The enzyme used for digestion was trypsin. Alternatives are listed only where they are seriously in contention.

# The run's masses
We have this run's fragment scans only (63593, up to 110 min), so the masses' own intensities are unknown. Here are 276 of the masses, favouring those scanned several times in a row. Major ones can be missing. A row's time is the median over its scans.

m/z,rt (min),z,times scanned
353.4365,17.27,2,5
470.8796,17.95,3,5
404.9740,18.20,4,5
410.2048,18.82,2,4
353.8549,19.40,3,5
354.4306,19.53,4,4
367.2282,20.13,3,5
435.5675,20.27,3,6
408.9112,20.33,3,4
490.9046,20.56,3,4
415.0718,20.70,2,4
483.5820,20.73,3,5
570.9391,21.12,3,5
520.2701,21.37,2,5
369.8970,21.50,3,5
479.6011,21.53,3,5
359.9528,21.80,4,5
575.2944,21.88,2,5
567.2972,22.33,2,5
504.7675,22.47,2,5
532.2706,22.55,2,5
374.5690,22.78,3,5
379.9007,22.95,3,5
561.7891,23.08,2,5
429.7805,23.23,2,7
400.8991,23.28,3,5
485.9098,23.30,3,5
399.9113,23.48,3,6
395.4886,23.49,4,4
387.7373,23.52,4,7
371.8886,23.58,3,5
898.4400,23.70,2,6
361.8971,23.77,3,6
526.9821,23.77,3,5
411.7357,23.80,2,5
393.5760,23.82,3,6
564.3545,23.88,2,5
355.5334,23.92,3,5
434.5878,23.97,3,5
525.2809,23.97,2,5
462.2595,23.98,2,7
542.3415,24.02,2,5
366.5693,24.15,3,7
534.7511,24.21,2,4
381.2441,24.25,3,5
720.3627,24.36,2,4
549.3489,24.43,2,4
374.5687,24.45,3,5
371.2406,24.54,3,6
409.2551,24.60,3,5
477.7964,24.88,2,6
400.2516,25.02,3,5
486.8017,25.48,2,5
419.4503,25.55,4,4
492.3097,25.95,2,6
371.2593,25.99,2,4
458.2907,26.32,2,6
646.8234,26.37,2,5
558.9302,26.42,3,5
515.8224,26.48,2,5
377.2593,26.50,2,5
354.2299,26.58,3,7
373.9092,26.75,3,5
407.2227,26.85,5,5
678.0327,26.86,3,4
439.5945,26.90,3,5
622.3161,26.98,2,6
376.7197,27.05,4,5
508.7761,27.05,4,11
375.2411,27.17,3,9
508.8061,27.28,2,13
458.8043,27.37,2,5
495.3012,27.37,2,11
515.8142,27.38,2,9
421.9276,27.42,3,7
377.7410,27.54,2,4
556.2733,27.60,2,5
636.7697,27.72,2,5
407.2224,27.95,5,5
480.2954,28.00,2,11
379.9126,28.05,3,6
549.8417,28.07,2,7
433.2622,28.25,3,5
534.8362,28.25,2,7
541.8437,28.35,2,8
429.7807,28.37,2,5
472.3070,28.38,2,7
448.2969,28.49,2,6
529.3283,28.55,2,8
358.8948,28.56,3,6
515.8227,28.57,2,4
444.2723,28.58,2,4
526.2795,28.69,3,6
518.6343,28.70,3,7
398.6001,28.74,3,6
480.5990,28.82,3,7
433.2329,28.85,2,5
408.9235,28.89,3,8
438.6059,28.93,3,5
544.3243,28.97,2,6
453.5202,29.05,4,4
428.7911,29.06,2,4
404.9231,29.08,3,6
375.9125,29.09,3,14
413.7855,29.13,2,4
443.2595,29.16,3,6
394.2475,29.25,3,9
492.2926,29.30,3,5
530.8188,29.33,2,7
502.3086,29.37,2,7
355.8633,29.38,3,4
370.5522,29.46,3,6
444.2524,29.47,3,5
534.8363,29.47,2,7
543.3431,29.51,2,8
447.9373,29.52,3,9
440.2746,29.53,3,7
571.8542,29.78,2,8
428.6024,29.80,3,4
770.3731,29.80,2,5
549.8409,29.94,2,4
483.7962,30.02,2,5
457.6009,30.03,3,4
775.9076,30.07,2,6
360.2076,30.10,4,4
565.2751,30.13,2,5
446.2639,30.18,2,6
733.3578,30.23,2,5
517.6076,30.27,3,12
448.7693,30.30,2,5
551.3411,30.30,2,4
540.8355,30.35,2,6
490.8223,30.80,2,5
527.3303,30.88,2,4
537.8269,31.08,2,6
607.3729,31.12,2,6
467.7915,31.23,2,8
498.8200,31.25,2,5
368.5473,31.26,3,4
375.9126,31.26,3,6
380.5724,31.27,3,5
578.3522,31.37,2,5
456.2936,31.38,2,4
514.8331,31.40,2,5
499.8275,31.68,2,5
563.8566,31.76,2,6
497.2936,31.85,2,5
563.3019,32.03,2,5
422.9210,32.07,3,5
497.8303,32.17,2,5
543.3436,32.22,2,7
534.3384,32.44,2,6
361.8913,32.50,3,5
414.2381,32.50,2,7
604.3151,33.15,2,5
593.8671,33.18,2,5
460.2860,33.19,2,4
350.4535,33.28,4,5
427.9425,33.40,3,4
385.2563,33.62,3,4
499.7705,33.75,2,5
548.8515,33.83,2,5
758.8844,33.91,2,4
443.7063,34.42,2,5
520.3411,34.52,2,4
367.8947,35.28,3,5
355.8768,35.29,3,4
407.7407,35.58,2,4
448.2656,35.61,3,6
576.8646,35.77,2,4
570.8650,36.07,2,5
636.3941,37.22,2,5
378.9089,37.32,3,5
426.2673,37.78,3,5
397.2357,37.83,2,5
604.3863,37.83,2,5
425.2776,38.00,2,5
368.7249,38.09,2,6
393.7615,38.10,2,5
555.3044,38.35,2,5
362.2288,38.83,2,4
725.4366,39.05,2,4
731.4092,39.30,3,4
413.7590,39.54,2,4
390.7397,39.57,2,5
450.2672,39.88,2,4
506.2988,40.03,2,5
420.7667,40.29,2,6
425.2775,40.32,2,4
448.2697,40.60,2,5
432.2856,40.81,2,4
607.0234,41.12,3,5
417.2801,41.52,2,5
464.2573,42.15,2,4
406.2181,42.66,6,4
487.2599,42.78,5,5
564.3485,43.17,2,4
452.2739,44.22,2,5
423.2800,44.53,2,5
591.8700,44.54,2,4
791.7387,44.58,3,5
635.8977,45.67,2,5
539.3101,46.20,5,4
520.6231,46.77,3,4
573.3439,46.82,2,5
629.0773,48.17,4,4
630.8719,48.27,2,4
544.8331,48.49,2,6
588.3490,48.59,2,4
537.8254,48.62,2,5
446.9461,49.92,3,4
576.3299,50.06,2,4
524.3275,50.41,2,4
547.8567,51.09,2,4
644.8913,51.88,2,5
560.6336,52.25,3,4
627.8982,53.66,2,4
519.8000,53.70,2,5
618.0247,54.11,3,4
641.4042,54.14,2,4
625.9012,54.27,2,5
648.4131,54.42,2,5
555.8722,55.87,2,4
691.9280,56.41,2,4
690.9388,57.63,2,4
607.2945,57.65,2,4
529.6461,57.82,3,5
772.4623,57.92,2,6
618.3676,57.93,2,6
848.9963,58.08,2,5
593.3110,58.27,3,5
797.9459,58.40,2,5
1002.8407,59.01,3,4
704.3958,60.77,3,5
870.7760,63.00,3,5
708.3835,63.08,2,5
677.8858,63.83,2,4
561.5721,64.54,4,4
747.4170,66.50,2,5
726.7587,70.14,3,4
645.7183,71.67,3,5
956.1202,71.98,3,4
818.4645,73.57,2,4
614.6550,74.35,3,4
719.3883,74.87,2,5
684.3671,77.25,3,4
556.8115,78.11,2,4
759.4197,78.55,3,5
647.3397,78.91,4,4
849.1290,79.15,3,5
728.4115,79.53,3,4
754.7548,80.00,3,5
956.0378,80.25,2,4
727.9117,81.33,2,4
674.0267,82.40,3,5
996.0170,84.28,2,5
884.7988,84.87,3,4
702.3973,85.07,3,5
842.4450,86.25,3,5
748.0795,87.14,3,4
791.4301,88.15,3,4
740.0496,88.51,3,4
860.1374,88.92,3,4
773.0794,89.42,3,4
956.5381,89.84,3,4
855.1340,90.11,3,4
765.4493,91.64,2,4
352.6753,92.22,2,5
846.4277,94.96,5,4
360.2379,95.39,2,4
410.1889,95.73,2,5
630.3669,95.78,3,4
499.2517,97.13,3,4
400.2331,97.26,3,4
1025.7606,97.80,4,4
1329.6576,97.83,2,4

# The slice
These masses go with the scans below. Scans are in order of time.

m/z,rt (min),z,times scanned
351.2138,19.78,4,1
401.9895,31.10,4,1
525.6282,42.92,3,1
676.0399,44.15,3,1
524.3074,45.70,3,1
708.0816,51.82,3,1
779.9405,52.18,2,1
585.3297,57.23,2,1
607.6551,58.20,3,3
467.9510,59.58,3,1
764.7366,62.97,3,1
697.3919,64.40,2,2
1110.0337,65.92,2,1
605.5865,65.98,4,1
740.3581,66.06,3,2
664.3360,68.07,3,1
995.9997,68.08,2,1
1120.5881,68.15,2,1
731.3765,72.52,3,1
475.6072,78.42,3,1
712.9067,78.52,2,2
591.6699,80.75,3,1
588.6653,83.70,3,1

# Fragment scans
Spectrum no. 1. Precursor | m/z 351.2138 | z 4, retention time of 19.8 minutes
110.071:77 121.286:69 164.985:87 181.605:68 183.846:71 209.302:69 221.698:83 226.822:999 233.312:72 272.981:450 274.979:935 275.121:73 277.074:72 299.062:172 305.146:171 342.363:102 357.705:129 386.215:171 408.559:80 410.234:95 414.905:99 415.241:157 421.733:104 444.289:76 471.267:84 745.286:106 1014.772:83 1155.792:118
Ions assigned: 386.215 y3, 357.705 y6^2, 421.733 y7^2, 471.267 y8^2
Possible identities:
1. [+304.2071]-RVQTARPNR [90%]

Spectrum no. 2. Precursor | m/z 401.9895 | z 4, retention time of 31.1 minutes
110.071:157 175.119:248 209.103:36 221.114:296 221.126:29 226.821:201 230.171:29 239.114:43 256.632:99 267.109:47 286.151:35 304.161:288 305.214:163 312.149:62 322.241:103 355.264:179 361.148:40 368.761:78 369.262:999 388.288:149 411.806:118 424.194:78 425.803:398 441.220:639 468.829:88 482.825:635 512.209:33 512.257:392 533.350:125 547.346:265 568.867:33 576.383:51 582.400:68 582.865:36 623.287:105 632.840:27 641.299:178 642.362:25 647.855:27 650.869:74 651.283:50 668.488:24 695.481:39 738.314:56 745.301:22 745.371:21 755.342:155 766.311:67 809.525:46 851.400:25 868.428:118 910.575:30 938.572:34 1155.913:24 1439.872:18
Ions assigned: 369.262 b1^2, 441.220 y3, 482.825 b3^2, 425.803 b2^2, 512.257 y4, 221.114 y3^2, 304.161 y2, 547.346 b4^2, 175.119 y1, 641.299 y5, 305.214 tag ion, 110.071 imm H, 755.342 y6, 868.428 y7, 623.287 y5-H2O, 256.632 y4^2, 424.194 y3-NH3, 312.149 y5-H2O^2, 738.314 y6-NH3, 267.109 int(HE), 239.114 int(HE-CO), 582.865 b5^2, 209.103 int(AH), 286.151 y2-H2O, 851.400 y7-NH3
Possible identities:
1. [+304.2071]-K[+304.2071]LNEAHER [99%]

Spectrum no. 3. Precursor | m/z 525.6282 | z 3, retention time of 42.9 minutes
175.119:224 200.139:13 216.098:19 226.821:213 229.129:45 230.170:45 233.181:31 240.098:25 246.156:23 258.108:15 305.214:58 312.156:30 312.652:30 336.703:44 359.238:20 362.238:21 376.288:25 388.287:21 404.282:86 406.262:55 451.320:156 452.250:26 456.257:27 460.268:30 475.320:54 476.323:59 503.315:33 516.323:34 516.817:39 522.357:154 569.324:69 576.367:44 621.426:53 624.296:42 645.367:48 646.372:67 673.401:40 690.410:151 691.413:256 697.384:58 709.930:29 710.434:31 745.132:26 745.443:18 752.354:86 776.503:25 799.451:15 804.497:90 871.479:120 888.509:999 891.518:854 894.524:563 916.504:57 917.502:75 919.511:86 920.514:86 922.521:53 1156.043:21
Ions assigned: 451.320 y1, 522.357 y2, 752.354 b4, 305.214 tag ion, 624.296 b3, 710.434 y4, 452.250 b1
Possible identities:
1. [+304.2071]-M[+15.9949]GDQLSTAK[+304.2071] [90%]
Probable co-eluting peptide: [+304.2071]-VATNLAR, charge 2, m/z 524.83; its peaks: 175.119 y1, 246.156 y2, 359.238 y3, 475.320 b2, 576.367 b3, 645.367 y6, 690.410 b4

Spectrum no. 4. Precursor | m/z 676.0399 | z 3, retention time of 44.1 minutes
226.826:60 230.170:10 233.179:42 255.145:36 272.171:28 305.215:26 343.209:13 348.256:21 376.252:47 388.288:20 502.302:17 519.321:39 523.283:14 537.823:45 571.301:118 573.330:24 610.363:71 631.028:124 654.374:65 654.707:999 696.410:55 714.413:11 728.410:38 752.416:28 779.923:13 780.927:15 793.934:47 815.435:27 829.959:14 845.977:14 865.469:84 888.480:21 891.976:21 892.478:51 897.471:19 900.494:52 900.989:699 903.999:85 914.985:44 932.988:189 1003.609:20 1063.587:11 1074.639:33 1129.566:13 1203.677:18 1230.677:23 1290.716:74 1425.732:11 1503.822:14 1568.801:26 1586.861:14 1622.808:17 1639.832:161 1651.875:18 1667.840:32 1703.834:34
Ions assigned: 654.707 p-CH4SO^3, 571.301 y5, 1290.716 y9, 376.252 b1, 537.823 y7^2, 728.410 b8^2, 255.145 y2-NH3, 1074.639 y7, 752.416 y11^2, 272.171 y2, 305.215 tag ion, 573.330 b3-CH4SO, 348.256 a1, 1003.609 y6, 1203.677 y8, 502.302 y6^2, 523.283 b2, 1503.822 y11, 1586.861 y12-CH4SO, 343.209 y3
Possible identities:
1. [+304.2071]-AM[+15.9949]NVSEAK[+304.2071]PMAPR [90%]

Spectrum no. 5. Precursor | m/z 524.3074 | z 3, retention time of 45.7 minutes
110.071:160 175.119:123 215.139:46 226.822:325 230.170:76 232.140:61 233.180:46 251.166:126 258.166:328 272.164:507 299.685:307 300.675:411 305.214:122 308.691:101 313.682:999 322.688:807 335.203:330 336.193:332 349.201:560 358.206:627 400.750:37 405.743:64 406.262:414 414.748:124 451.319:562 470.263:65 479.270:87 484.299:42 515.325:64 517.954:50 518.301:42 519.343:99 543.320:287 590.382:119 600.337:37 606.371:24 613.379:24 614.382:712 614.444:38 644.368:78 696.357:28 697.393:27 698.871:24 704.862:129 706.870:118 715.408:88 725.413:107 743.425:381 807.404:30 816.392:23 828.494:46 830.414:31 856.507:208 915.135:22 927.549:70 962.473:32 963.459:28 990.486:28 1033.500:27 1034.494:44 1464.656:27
Ions assigned: 313.682 b3-H2O^2, 322.688 b3^2, 614.382 y2, 358.206 b4^2, 451.319 y1, 349.201 b4-H2O^2, 272.164 b2^2, 406.262 b1, 743.425 y3, 543.320 b2, 856.507 y4, 110.071 imm H, 414.748 b5^2, 305.214 tag ion, 725.413 y3-H2O, 715.408 b4, 479.270 b6^2, 644.368 b3, 927.549 y5, 470.263 b6-H2O^2, 405.743 b5-H2O^2, 515.325 a2, 828.494 b5, 518.301 p-H2O^3, 697.393 b4-H2O
Possible identities:
1. [+304.2071]-THTALEYK[+304.2071] [99%]

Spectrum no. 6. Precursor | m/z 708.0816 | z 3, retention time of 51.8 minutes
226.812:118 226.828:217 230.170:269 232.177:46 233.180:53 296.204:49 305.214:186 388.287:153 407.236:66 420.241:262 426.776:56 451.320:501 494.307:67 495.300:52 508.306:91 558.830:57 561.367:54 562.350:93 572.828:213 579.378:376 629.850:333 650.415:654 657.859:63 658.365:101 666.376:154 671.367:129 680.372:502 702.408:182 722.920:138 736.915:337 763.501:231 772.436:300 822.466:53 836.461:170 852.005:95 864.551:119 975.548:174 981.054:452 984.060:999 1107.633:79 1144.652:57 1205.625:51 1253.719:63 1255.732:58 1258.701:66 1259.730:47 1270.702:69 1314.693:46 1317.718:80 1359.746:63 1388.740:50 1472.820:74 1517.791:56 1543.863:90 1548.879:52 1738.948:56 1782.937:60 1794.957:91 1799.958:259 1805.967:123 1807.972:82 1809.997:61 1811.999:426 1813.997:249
Ions assigned: 650.415 y3, 680.372 b6^2, 451.320 y1, 579.378 y2, 736.915 b7^2, 629.850 b5^2, 772.436 b8^2, 420.241 b1, 763.501 y4, 572.828 b4^2, 305.214 tag ion, 702.408 p-NH3^3, 836.461 b9^2, 671.367 b6-H2O^2, 864.551 y5, 852.005 y9^2, 562.350 y2-NH3, 508.306 b3^2, 1543.863 b8, 1107.633 y7, 1472.820 b7, 1270.702 y8, 1258.701 b5, 1359.746 b6, 1144.652 b4, 426.776 b2^2, 561.367 y2-H2O
Possible identities:
1. [+304.2071]-DK[+304.2071]YENTLAQK[+304.2071] [99%]

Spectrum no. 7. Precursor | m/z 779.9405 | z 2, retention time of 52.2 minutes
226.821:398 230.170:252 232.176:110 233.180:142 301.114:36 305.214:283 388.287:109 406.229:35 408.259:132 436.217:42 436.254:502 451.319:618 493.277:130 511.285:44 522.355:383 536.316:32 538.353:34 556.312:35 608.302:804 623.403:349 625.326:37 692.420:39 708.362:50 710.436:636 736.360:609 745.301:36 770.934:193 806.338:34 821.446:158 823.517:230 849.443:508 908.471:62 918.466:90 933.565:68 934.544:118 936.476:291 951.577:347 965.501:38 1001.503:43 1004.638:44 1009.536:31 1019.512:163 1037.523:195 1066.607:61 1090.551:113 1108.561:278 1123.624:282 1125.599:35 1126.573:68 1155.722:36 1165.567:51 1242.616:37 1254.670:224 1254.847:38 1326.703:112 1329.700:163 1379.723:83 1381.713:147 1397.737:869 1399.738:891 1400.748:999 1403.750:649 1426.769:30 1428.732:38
Relative to scan 3, this peptide measures about 16.00 Da lighter. Recurring here: that scan's y1, y2 and y4. Moved by the same mass: scan 3's b1 to 436.254, b3 to 608.302, b4 to 736.360.
Ions assigned: 608.302 b3, 710.436 y4, 451.319 y1, 736.360 b4, 849.443 b5, 436.254 b1, 522.355 y2, 623.403 y3, 951.577 y6, 936.476 b6, 305.214 tag ion, 1123.624 y8, 1108.561 b8, 823.517 y5, 1037.523 b7, 770.934 p-H2O^2, 1019.512 b7-H2O, 821.446 a5, 408.259 a1, 493.277 b2, 934.544 y6-NH3, 1090.551 b8-H2O, 918.466 b6-H2O, 933.565 y6-H2O, 1066.607 y7, 708.362 a4, 692.420 y4-H2O, 301.114 int(GDQ)
Possible identities:
1. [+304.2071]-MGDQLSTAK[+304.2071] [99%]

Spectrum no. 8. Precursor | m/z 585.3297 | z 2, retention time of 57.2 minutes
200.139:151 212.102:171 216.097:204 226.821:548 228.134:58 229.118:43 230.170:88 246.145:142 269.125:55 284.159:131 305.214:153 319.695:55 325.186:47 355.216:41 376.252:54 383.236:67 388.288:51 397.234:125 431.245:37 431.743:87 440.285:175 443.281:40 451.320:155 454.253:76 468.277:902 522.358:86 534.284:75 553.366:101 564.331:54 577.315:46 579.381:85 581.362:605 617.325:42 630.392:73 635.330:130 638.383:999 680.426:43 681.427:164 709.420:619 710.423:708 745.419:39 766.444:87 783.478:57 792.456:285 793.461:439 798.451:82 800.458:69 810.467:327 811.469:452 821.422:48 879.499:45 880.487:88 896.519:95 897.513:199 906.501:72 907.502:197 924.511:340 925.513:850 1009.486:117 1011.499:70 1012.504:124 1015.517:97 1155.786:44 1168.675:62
Ions assigned: 638.383 b3, 468.277 b1, 709.420 b4, 581.362 b2, 924.511 b6, 810.467 b5, 792.456 b5-H2O, 216.097 int(TN), 440.285 a1, 681.427 a4, 305.214 tag ion, 246.145 y2, 553.366 a2, 896.519 a6, 906.501 b6-H2O, 228.134 y2-H2O, 229.118 y2-NH3
Possible identities:
1. [+304.2071]-YIGATNIN [98%]

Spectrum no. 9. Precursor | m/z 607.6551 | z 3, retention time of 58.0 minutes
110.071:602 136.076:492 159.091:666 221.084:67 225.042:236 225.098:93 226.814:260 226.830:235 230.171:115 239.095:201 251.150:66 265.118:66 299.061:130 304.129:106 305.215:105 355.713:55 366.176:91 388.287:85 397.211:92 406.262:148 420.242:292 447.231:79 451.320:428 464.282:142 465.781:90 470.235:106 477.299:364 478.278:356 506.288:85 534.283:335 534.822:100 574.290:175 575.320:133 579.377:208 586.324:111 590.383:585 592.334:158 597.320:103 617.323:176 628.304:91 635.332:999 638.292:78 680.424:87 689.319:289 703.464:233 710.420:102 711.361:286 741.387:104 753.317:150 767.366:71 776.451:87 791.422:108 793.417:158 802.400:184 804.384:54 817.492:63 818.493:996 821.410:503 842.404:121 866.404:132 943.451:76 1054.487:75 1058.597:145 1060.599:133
Ions assigned: 136.076 imm Y, 451.320 y1, 711.361 b3, 579.377 y2, 842.404 b4, 305.215 tag ion, 597.320 b2, 710.420 y3, 943.451 b5, 355.713 y3^2
Possible identities:
1. [+304.2071]-YENMTPAMQK[+304.2071] [90%]

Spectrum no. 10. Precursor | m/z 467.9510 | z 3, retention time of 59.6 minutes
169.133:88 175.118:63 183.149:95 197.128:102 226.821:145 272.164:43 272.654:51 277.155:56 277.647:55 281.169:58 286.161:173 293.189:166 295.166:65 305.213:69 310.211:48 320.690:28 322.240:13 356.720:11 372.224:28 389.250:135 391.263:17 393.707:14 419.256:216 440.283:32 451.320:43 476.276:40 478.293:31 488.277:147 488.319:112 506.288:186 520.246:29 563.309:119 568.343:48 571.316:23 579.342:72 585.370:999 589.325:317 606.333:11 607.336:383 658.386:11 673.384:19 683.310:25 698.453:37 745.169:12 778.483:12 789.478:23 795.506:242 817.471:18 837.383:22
Ions assigned: 585.370 y5, 607.336 b3, 589.325 b3-H2O, 795.506 y7, 419.256 b1, 506.288 b2, 293.189 y5^2, 488.277 b2-H2O, 389.250 y3, 488.319 y4, 197.128 int(PV), 169.133 int(PV-CO), 579.342 a3, 305.213 tag ion, 175.118 y1, 568.343 y5-NH3, 310.211 int(IPV), 698.453 y6, 478.293 a2, 372.224 y3-NH3, 789.478 a5, 817.471 b5, 391.263 a1, 778.483 y7-NH3
Possible identities:
1. [+304.2071]-NSTPIPVITR [99%]

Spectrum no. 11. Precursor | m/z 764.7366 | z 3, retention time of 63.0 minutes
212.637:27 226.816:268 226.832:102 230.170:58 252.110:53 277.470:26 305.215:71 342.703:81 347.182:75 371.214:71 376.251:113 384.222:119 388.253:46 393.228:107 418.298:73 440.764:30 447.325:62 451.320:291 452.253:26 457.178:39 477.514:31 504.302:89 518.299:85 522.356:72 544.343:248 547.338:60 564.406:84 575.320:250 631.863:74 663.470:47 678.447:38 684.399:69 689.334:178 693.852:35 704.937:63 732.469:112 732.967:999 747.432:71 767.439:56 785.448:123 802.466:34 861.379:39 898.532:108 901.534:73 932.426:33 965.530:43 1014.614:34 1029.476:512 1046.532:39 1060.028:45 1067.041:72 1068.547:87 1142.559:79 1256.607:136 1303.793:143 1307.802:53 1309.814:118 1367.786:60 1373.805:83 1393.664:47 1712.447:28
Ions assigned: 1029.476 y10, 575.320 b7^2, 689.334 y6, 1256.607 y12, 785.448 b4, 384.222 b4-H2O^2, 898.532 b5, 393.228 b4^2, 518.299 b6^2, 342.703 b3^2, 1142.559 y11, 631.863 b8^2, 418.298 b1, 305.215 tag ion, 684.399 b3, 547.338 b2, 767.439 b4-H2O, 1393.664 y13, 861.379 y8, 932.426 y9, 440.764 b5-H2O^2
Possible identities:
1. [+304.2071]-LEHTLHNLPAGDWAAGER via the M+1 peak [99%]

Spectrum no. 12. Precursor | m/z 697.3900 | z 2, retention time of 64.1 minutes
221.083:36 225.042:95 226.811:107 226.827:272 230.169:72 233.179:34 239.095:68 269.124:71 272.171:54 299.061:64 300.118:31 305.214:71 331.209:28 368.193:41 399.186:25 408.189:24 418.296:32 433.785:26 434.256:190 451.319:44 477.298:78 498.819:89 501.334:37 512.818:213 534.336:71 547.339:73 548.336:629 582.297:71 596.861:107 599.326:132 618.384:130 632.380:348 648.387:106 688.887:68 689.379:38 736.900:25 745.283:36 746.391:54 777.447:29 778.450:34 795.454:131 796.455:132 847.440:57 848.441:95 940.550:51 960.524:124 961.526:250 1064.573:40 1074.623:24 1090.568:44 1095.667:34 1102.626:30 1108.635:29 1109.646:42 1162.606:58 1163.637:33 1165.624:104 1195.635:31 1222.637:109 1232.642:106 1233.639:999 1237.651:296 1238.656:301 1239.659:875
Ions assigned: 434.256 b1, 796.455 b4 isotope, 599.326 y6, 795.454 b4, 960.524 y9, 648.387 b3, 547.339 b2, 305.214 tag ion, 582.297 y6-NH3, 847.440 y8, 746.391 y7, 777.447 b4-H2O, 331.209 y3
Possible identities:
1. [+304.2071]-ELTFPGNVGR [90%]

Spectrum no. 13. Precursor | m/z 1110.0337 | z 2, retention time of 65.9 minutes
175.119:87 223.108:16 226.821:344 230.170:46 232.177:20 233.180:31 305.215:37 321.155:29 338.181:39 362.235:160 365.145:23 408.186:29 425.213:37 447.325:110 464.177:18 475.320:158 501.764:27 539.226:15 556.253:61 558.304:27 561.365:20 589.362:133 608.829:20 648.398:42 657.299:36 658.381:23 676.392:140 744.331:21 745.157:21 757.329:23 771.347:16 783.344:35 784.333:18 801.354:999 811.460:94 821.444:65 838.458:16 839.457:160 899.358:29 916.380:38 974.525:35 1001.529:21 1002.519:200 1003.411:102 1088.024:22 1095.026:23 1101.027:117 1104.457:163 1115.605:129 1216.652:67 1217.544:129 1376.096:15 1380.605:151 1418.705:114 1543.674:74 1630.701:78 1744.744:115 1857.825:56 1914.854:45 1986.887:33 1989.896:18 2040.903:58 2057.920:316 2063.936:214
Ions assigned: 801.354 y7, 1002.519 b6, 1104.457 y10, 362.235 b1, 839.457 b5, 475.320 b2, 1380.605 y12, 676.392 b4, 589.362 b3, 1217.544 y11, 1115.605 b7, 1101.027 p-H2O^2, 1744.744 y15, 1418.705 b10, 447.325 a2, 1003.411 y9, 811.460 a5, 175.119 y1, 1630.701 y14, 1543.674 y13, 1216.652 b8, 821.444 b5-H2O, 556.253 y4, 1857.825 y16, 648.398 a4, 338.181 y2, 916.380 y8, 425.213 y3, 305.215 tag ion, 657.299 y5, 783.344 y7-H2O, 974.525 a6, 321.155 y2-NH3, 899.358 y8-NH3, 408.186 y3-NH3, 365.145 int(NSY), 658.381 b4-H2O, 744.331 y6, 561.365 a3, 784.333 y7-NH3, 539.226 y4-NH3
Possible identities:
1. [+304.2071]-GINSYYLTSDGSTMSYR [99%]

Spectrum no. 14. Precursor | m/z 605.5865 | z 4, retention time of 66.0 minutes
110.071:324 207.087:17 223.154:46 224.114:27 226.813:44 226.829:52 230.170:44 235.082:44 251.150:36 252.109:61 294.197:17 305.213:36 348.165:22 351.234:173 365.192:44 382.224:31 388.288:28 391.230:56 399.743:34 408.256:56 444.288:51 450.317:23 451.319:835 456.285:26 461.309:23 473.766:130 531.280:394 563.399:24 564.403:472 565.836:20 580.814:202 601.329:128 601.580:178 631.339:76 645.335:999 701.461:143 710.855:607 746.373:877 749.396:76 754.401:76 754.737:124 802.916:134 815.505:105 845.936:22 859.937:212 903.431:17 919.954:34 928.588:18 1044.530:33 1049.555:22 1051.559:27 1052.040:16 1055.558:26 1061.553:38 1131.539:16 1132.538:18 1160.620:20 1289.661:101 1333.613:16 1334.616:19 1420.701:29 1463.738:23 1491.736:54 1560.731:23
Ions assigned: 645.335 b9^2, 746.373 b11^2, 451.319 y1, 710.855 b10^2, 564.403 y2, 531.280 b7^2, 110.071 imm H, 859.937 b13^2, 580.814 b8^2, 601.580 p-NH3^4 isotope, 351.234 y3^2, 701.461 y3, 802.916 b12^2, 473.766 b6^2, 601.329 p-NH3^4, 815.505 y4, 1289.661 b9, 252.109 int(NH), 408.256 y4^2, 1491.736 b11, 223.154 int(HI-CO), 365.192 int(INH), 1061.553 b7, 305.213 tag ion, 251.150 int(HI), 919.954 b14-NH3^2, 399.743 y4-NH3^2, 1044.530 b7-NH3, 1420.701 b10, 224.114 int(NH-CO), 456.285 y5-NH3^2, 1463.738 a11, 1160.620 b8, 565.836 y7^2, 928.588 y5
Possible identities:
1. [+304.2071]-RPVSSDDVEMAINHIK[+304.2071] [65%]
2. [+304.2071]-RPVSSDDVEMALNHIK[+304.2071] [35%]
Leucine and isoleucine cannot be told apart here.

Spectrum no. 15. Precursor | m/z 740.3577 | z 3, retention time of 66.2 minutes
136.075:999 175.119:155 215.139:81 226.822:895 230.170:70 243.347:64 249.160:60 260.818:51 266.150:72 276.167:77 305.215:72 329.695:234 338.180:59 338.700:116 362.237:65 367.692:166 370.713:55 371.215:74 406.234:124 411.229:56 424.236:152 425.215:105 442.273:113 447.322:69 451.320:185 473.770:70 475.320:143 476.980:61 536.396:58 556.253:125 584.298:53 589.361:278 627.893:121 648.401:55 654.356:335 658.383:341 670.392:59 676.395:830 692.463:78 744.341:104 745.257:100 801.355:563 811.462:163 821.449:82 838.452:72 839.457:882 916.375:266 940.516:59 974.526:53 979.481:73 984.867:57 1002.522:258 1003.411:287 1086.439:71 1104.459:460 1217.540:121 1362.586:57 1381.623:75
Same neutral mass as scan 13, in a different charge state and at about the same time. Recurring here: that scan's y3, y4, y6, y7, y8, y9, y10 and y11.
Ions assigned: 136.075 imm Y, 839.457 b5, 676.395 b4, 801.355 y7, 1104.459 y10, 658.383 b4-H2O, 1003.411 y9, 589.361 b3, 916.375 y8, 1002.522 b6, 811.462 a5, 175.119 y1, 475.320 b2, 556.253 y4, 1217.540 y11, 425.215 y3, 744.341 y6, 821.449 b5-H2O, 215.139 int(LT), 305.215 tag ion, 1086.439 y10-H2O, 447.322 a2, 362.237 b1, 338.180 y2, 1362.586 y12-H2O, 648.401 a4, 974.526 a6
Possible identities:
1. [+304.2071]-GINSYYLTSDGSTMSYR [99%]

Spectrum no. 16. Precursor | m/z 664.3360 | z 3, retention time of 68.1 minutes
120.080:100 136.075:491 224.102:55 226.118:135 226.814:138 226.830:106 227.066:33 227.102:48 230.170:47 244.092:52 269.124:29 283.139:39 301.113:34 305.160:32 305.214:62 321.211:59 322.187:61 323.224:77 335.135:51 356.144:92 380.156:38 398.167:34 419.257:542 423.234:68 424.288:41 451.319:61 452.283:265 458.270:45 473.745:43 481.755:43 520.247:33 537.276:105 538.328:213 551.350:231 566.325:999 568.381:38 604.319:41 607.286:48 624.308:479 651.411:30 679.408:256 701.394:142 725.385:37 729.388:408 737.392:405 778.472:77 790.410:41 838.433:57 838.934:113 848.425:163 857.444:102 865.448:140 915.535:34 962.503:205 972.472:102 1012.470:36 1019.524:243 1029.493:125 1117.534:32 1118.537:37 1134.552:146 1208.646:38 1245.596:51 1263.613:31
Ions assigned: 566.325 b2, 419.257 b1, 136.075 imm Y, 624.308 y5, 729.388 b3, 737.392 y6, 1019.524 y9, 538.328 a2, 962.503 y8, 848.425 y7-NH3, 1134.552 y10, 701.394 a3, 865.448 y7, 226.118 int(PQ), 1029.493 b6, 537.276 y4, 857.444 b4, 972.472 b5, 120.080 imm F, 423.234 y3, 305.214 tag ion, 322.187 y2, 244.092 int(QD), 607.286 y5-NH3, 481.755 y8^2, 283.139 int(GPQ), 1118.537 y10-NH3 isotope, 1012.470 b6-NH3, 301.113 int(QDG), 398.167 int(QDGP), 520.247 y4-NH3, 305.160 y2-NH3, 1117.534 y10-NH3
Possible identities:
1. [+304.2071]-NFYQDGPQLSNTFR [99%]

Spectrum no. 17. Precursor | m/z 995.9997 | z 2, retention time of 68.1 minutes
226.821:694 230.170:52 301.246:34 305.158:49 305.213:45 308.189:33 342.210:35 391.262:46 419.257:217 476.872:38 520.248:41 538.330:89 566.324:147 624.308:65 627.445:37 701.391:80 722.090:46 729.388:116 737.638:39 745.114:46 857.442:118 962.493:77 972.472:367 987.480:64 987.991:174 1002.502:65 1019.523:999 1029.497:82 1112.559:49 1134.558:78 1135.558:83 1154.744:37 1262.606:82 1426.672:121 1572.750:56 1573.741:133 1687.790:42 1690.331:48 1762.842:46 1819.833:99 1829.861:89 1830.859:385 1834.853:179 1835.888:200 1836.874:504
The same neutral mass as scan 16, in a different charge state and at about the same time. Shared peaks include scan 16's b3, b4, b5, b6, y5, y8, y9 and y10.
Ions assigned: 1019.523 y9, 972.472 b5, 419.257 b1, 566.324 b2, 857.442 b4, 729.388 b3, 538.330 a2, 1135.558 y10 isotope, 1029.497 b6, 1262.606 y11, 701.391 a3, 1134.558 y10, 962.493 y8, 624.308 y5, 1002.502 y9-NH3, 987.480 p-NH3^2, 1572.750 y13, 305.158 y2-NH3, 391.262 a1, 305.213 tag ion, 520.248 y4-NH3
Possible identities:
1. [+304.2071]-NFYQDGPQLSNTFR [99%]

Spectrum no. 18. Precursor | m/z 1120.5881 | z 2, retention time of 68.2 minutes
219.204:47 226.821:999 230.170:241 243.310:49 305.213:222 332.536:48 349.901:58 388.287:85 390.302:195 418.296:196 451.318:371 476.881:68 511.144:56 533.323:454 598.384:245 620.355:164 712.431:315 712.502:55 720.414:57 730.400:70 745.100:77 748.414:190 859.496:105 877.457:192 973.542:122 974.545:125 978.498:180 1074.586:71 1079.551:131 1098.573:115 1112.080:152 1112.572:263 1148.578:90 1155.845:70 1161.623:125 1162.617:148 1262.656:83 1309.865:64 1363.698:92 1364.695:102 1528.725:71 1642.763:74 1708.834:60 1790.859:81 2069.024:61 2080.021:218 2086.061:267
Ions assigned: 533.323 b2, 451.318 y1, 712.431 y3, 598.384 y2, 305.213 tag ion, 418.296 b1, 390.302 a1, 877.457 b5, 748.414 b4, 978.498 b6, 620.355 b3, 1112.080 p-NH3^2, 1162.617 y7 isotope, 1079.551 b7, 1161.623 y7, 974.545 y5 isotope, 973.542 y5, 859.496 y4, 1364.695 y9 isotope, 1363.698 y9, 1148.578 b8-H2O, 1262.656 y8, 1642.763 b12, 1528.725 b11, 1074.586 y6, 730.400 b4-H2O, 720.414 a4
Possible identities:
1. [+304.2071]-LDSQETTSTNFNFK[+304.2071] [99%]

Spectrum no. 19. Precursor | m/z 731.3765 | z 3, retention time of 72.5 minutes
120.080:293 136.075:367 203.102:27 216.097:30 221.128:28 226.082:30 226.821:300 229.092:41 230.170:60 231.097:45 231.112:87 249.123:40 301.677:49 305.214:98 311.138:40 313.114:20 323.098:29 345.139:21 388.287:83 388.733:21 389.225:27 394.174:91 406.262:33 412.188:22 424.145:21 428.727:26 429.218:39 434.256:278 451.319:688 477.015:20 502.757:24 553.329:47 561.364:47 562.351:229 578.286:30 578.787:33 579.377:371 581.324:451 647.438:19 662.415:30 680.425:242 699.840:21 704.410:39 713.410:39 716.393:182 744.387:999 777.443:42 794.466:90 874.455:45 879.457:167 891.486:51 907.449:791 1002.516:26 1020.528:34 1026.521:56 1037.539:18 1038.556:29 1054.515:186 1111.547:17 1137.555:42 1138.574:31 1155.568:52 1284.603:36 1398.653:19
Ions assigned: 744.387 b3, 907.449 b4, 451.319 y1, 581.324 b2, 579.377 y2, 136.075 imm Y, 120.080 imm F, 434.256 b1, 680.425 y3, 562.351 y2-NH3, 1054.515 b5, 716.393 a3, 879.457 a4, 305.214 tag ion, 394.174 int(YFT-H2O), 794.466 y4, 231.112 int(FT-H2O), 1026.521 a5, 1155.568 b6, 891.486 y5-NH3, 553.329 a2, 561.364 y2-H2O, 231.097 int(TE), 1137.555 b6-H2O, 777.443 y4-NH3, 229.092 int(NN), 249.123 int(FT), 311.138 int(FY), 1284.603 b7, 1020.528 y6-NH3, 406.262 a1, 216.097 int(NT), 662.415 y3-H2O, 221.128 int(FT-CO), 389.225 y4-NH3^2, 203.102 int(TE-CO), 412.188 int(YFT), 345.139 int(TEN), 388.733 y4-H2O^2, 1398.653 b8
Possible identities:
1. [+304.2071]-EFYYFTENNTQK[+304.2071] [99%]

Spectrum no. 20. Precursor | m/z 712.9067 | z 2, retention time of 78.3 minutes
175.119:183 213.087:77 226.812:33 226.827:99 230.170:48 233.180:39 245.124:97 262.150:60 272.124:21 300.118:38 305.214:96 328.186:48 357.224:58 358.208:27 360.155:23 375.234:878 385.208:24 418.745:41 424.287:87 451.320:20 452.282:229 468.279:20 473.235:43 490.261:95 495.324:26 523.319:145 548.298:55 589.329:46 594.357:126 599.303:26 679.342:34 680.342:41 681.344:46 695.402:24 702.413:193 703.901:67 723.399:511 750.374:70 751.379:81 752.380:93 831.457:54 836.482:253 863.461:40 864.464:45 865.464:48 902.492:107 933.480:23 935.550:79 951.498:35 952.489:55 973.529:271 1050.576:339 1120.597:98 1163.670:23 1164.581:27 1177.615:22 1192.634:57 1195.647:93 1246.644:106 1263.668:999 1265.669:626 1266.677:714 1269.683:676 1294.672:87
Ions assigned: 375.234 y3, 723.399 b4, 1050.576 b7, 973.529 y9, 836.482 b5, 452.282 b1, 702.413 y6, 175.119 y1, 523.319 b2, 594.357 b3, 902.492 y8, 245.124 y2-NH3, 305.214 tag ion, 490.261 y4, 424.287 a1, 935.550 b6, 703.901 p-H2O^2, 262.150 y2, 357.224 y3-H2O, 831.457 y7, 328.186 int(IVD), 589.329 y5, 473.235 y4-NH3, 358.208 y3-NH3, 495.324 a2, 695.402 a4, 385.208 int(AAEI), 1163.670 b8, 272.124 int(AAE)
Possible identities:
1. [+304.2071]-FAAEIVDISR [99%]

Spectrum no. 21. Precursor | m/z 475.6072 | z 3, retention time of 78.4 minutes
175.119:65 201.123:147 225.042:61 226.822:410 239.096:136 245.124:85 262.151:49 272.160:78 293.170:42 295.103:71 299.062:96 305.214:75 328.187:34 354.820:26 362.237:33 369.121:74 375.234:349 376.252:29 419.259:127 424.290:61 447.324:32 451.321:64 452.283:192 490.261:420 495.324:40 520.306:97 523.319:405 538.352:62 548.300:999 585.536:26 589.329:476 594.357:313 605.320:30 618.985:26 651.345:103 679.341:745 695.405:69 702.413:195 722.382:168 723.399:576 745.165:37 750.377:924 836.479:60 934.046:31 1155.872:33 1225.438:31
Same neutral mass as scan 20, in a different charge state and at about the same time. Shared peaks include scan 20's b4, b5, y1, y2, y3, y4, y5 and y6.
Ions assigned: 723.399 b4, 589.329 y5, 490.261 y4, 523.319 b2, 375.234 y3, 594.357 b3, 702.413 y6, 452.283 b1, 201.123 int(IS), 245.124 y2-NH3, 305.214 tag ion, 695.405 a4, 175.119 y1, 424.290 a1, 836.479 b5, 262.151 y2, 495.324 a2, 328.187 int(IVD)
Possible identities:
1. [+304.2071]-FAAEIVDISR [99%]

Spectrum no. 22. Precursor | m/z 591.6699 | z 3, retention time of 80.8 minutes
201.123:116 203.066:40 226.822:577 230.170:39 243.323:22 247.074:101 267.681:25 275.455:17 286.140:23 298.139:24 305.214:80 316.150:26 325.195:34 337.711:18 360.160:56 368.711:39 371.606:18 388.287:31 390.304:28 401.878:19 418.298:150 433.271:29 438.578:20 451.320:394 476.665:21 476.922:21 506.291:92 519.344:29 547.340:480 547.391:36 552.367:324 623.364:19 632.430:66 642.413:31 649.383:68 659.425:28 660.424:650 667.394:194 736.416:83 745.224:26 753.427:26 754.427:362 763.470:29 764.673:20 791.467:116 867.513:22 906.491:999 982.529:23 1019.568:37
Ions assigned: 906.491 b5, 660.424 b3, 547.340 b2, 451.320 y1, 754.427 y4, 552.367 y2, 667.394 y3, 418.298 b1, 791.467 b4, 201.123 int(IS), 247.074 int(MD), 736.416 y4-H2O, 305.214 tag ion, 649.383 y3-H2O, 632.430 a3, 360.160 int(LMD), 203.066 int(SD), 368.711 y4-H2O^2, 1019.568 b6, 325.195 y3-H2O^2, 642.413 b3-H2O, 519.344 a2, 763.470 a4, 390.304 a1, 316.150 int(DIS), 267.681 y2-H2O^2, 298.139 int(DIS-H2O), 982.529 y6, 867.513 y5
Possible identities:
1. [+304.2071]-LELMDISDTK[+304.2071] [99%]

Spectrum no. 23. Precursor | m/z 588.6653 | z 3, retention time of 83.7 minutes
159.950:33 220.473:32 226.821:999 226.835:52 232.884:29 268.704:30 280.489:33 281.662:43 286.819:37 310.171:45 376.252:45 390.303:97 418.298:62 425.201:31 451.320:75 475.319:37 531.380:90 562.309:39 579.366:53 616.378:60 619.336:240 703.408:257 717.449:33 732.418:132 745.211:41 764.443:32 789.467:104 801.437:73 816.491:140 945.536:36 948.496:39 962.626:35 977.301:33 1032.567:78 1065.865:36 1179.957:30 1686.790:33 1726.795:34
Ions assigned: 703.408 y6, 619.336 b4, 816.491 y7, 732.418 b5, 1032.567 y9, 801.437 b6-H2O, 616.378 y5, 376.252 b1, 562.309 b3, 948.496 b7, 945.536 y8
Possible identities:
1. [+304.2071]-AEGGLSEISNILTR [99%]

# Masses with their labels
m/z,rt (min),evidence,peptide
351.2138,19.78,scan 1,[+304.2071]-RVQTARPNR
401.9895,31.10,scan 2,[+304.2071]-K[+304.2071]LNEAHER
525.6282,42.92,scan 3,[+304.2071]-M[+15.9949]GDQLSTAK[+304.2071]
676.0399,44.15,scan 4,[+304.2071]-AM[+15.9949]NVSEAK[+304.2071]PMAPR
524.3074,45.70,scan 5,[+304.2071]-THTALEYK[+304.2071]
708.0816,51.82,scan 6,[+304.2071]-DK[+304.2071]YENTLAQK[+304.2071]
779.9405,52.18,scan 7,[+304.2071]-MGDQLSTAK[+304.2071]
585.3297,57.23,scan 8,[+304.2071]-YIGATNIN
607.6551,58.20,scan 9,[+304.2071]-YENMTPAMQK[+304.2071]
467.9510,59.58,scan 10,[+304.2071]-NSTPIPVITR
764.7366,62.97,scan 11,[+304.2071]-LEHTLHNLPAGDWAAGER via the M+1 peak
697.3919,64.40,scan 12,[+304.2071]-ELTFPGNVGR
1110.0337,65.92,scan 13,[+304.2071]-GINSYYLTSDGSTMSYR
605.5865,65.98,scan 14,[+304.2071]-RPVSSDDVEMAINHIK[+304.2071] (I or L uncertain)
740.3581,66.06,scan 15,[+304.2071]-GINSYYLTSDGSTMSYR
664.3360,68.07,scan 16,[+304.2071]-NFYQDGPQLSNTFR
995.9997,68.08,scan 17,[+304.2071]-NFYQDGPQLSNTFR
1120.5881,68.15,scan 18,[+304.2071]-LDSQETTSTNFNFK[+304.2071]
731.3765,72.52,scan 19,[+304.2071]-EFYYFTENNTQK[+304.2071]
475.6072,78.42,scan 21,[+304.2071]-FAAEIVDISR
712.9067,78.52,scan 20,[+304.2071]-FAAEIVDISR
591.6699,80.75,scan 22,[+304.2071]-LELMDISDTK[+304.2071]
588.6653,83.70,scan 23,[+304.2071]-AEGGLSEISNILTR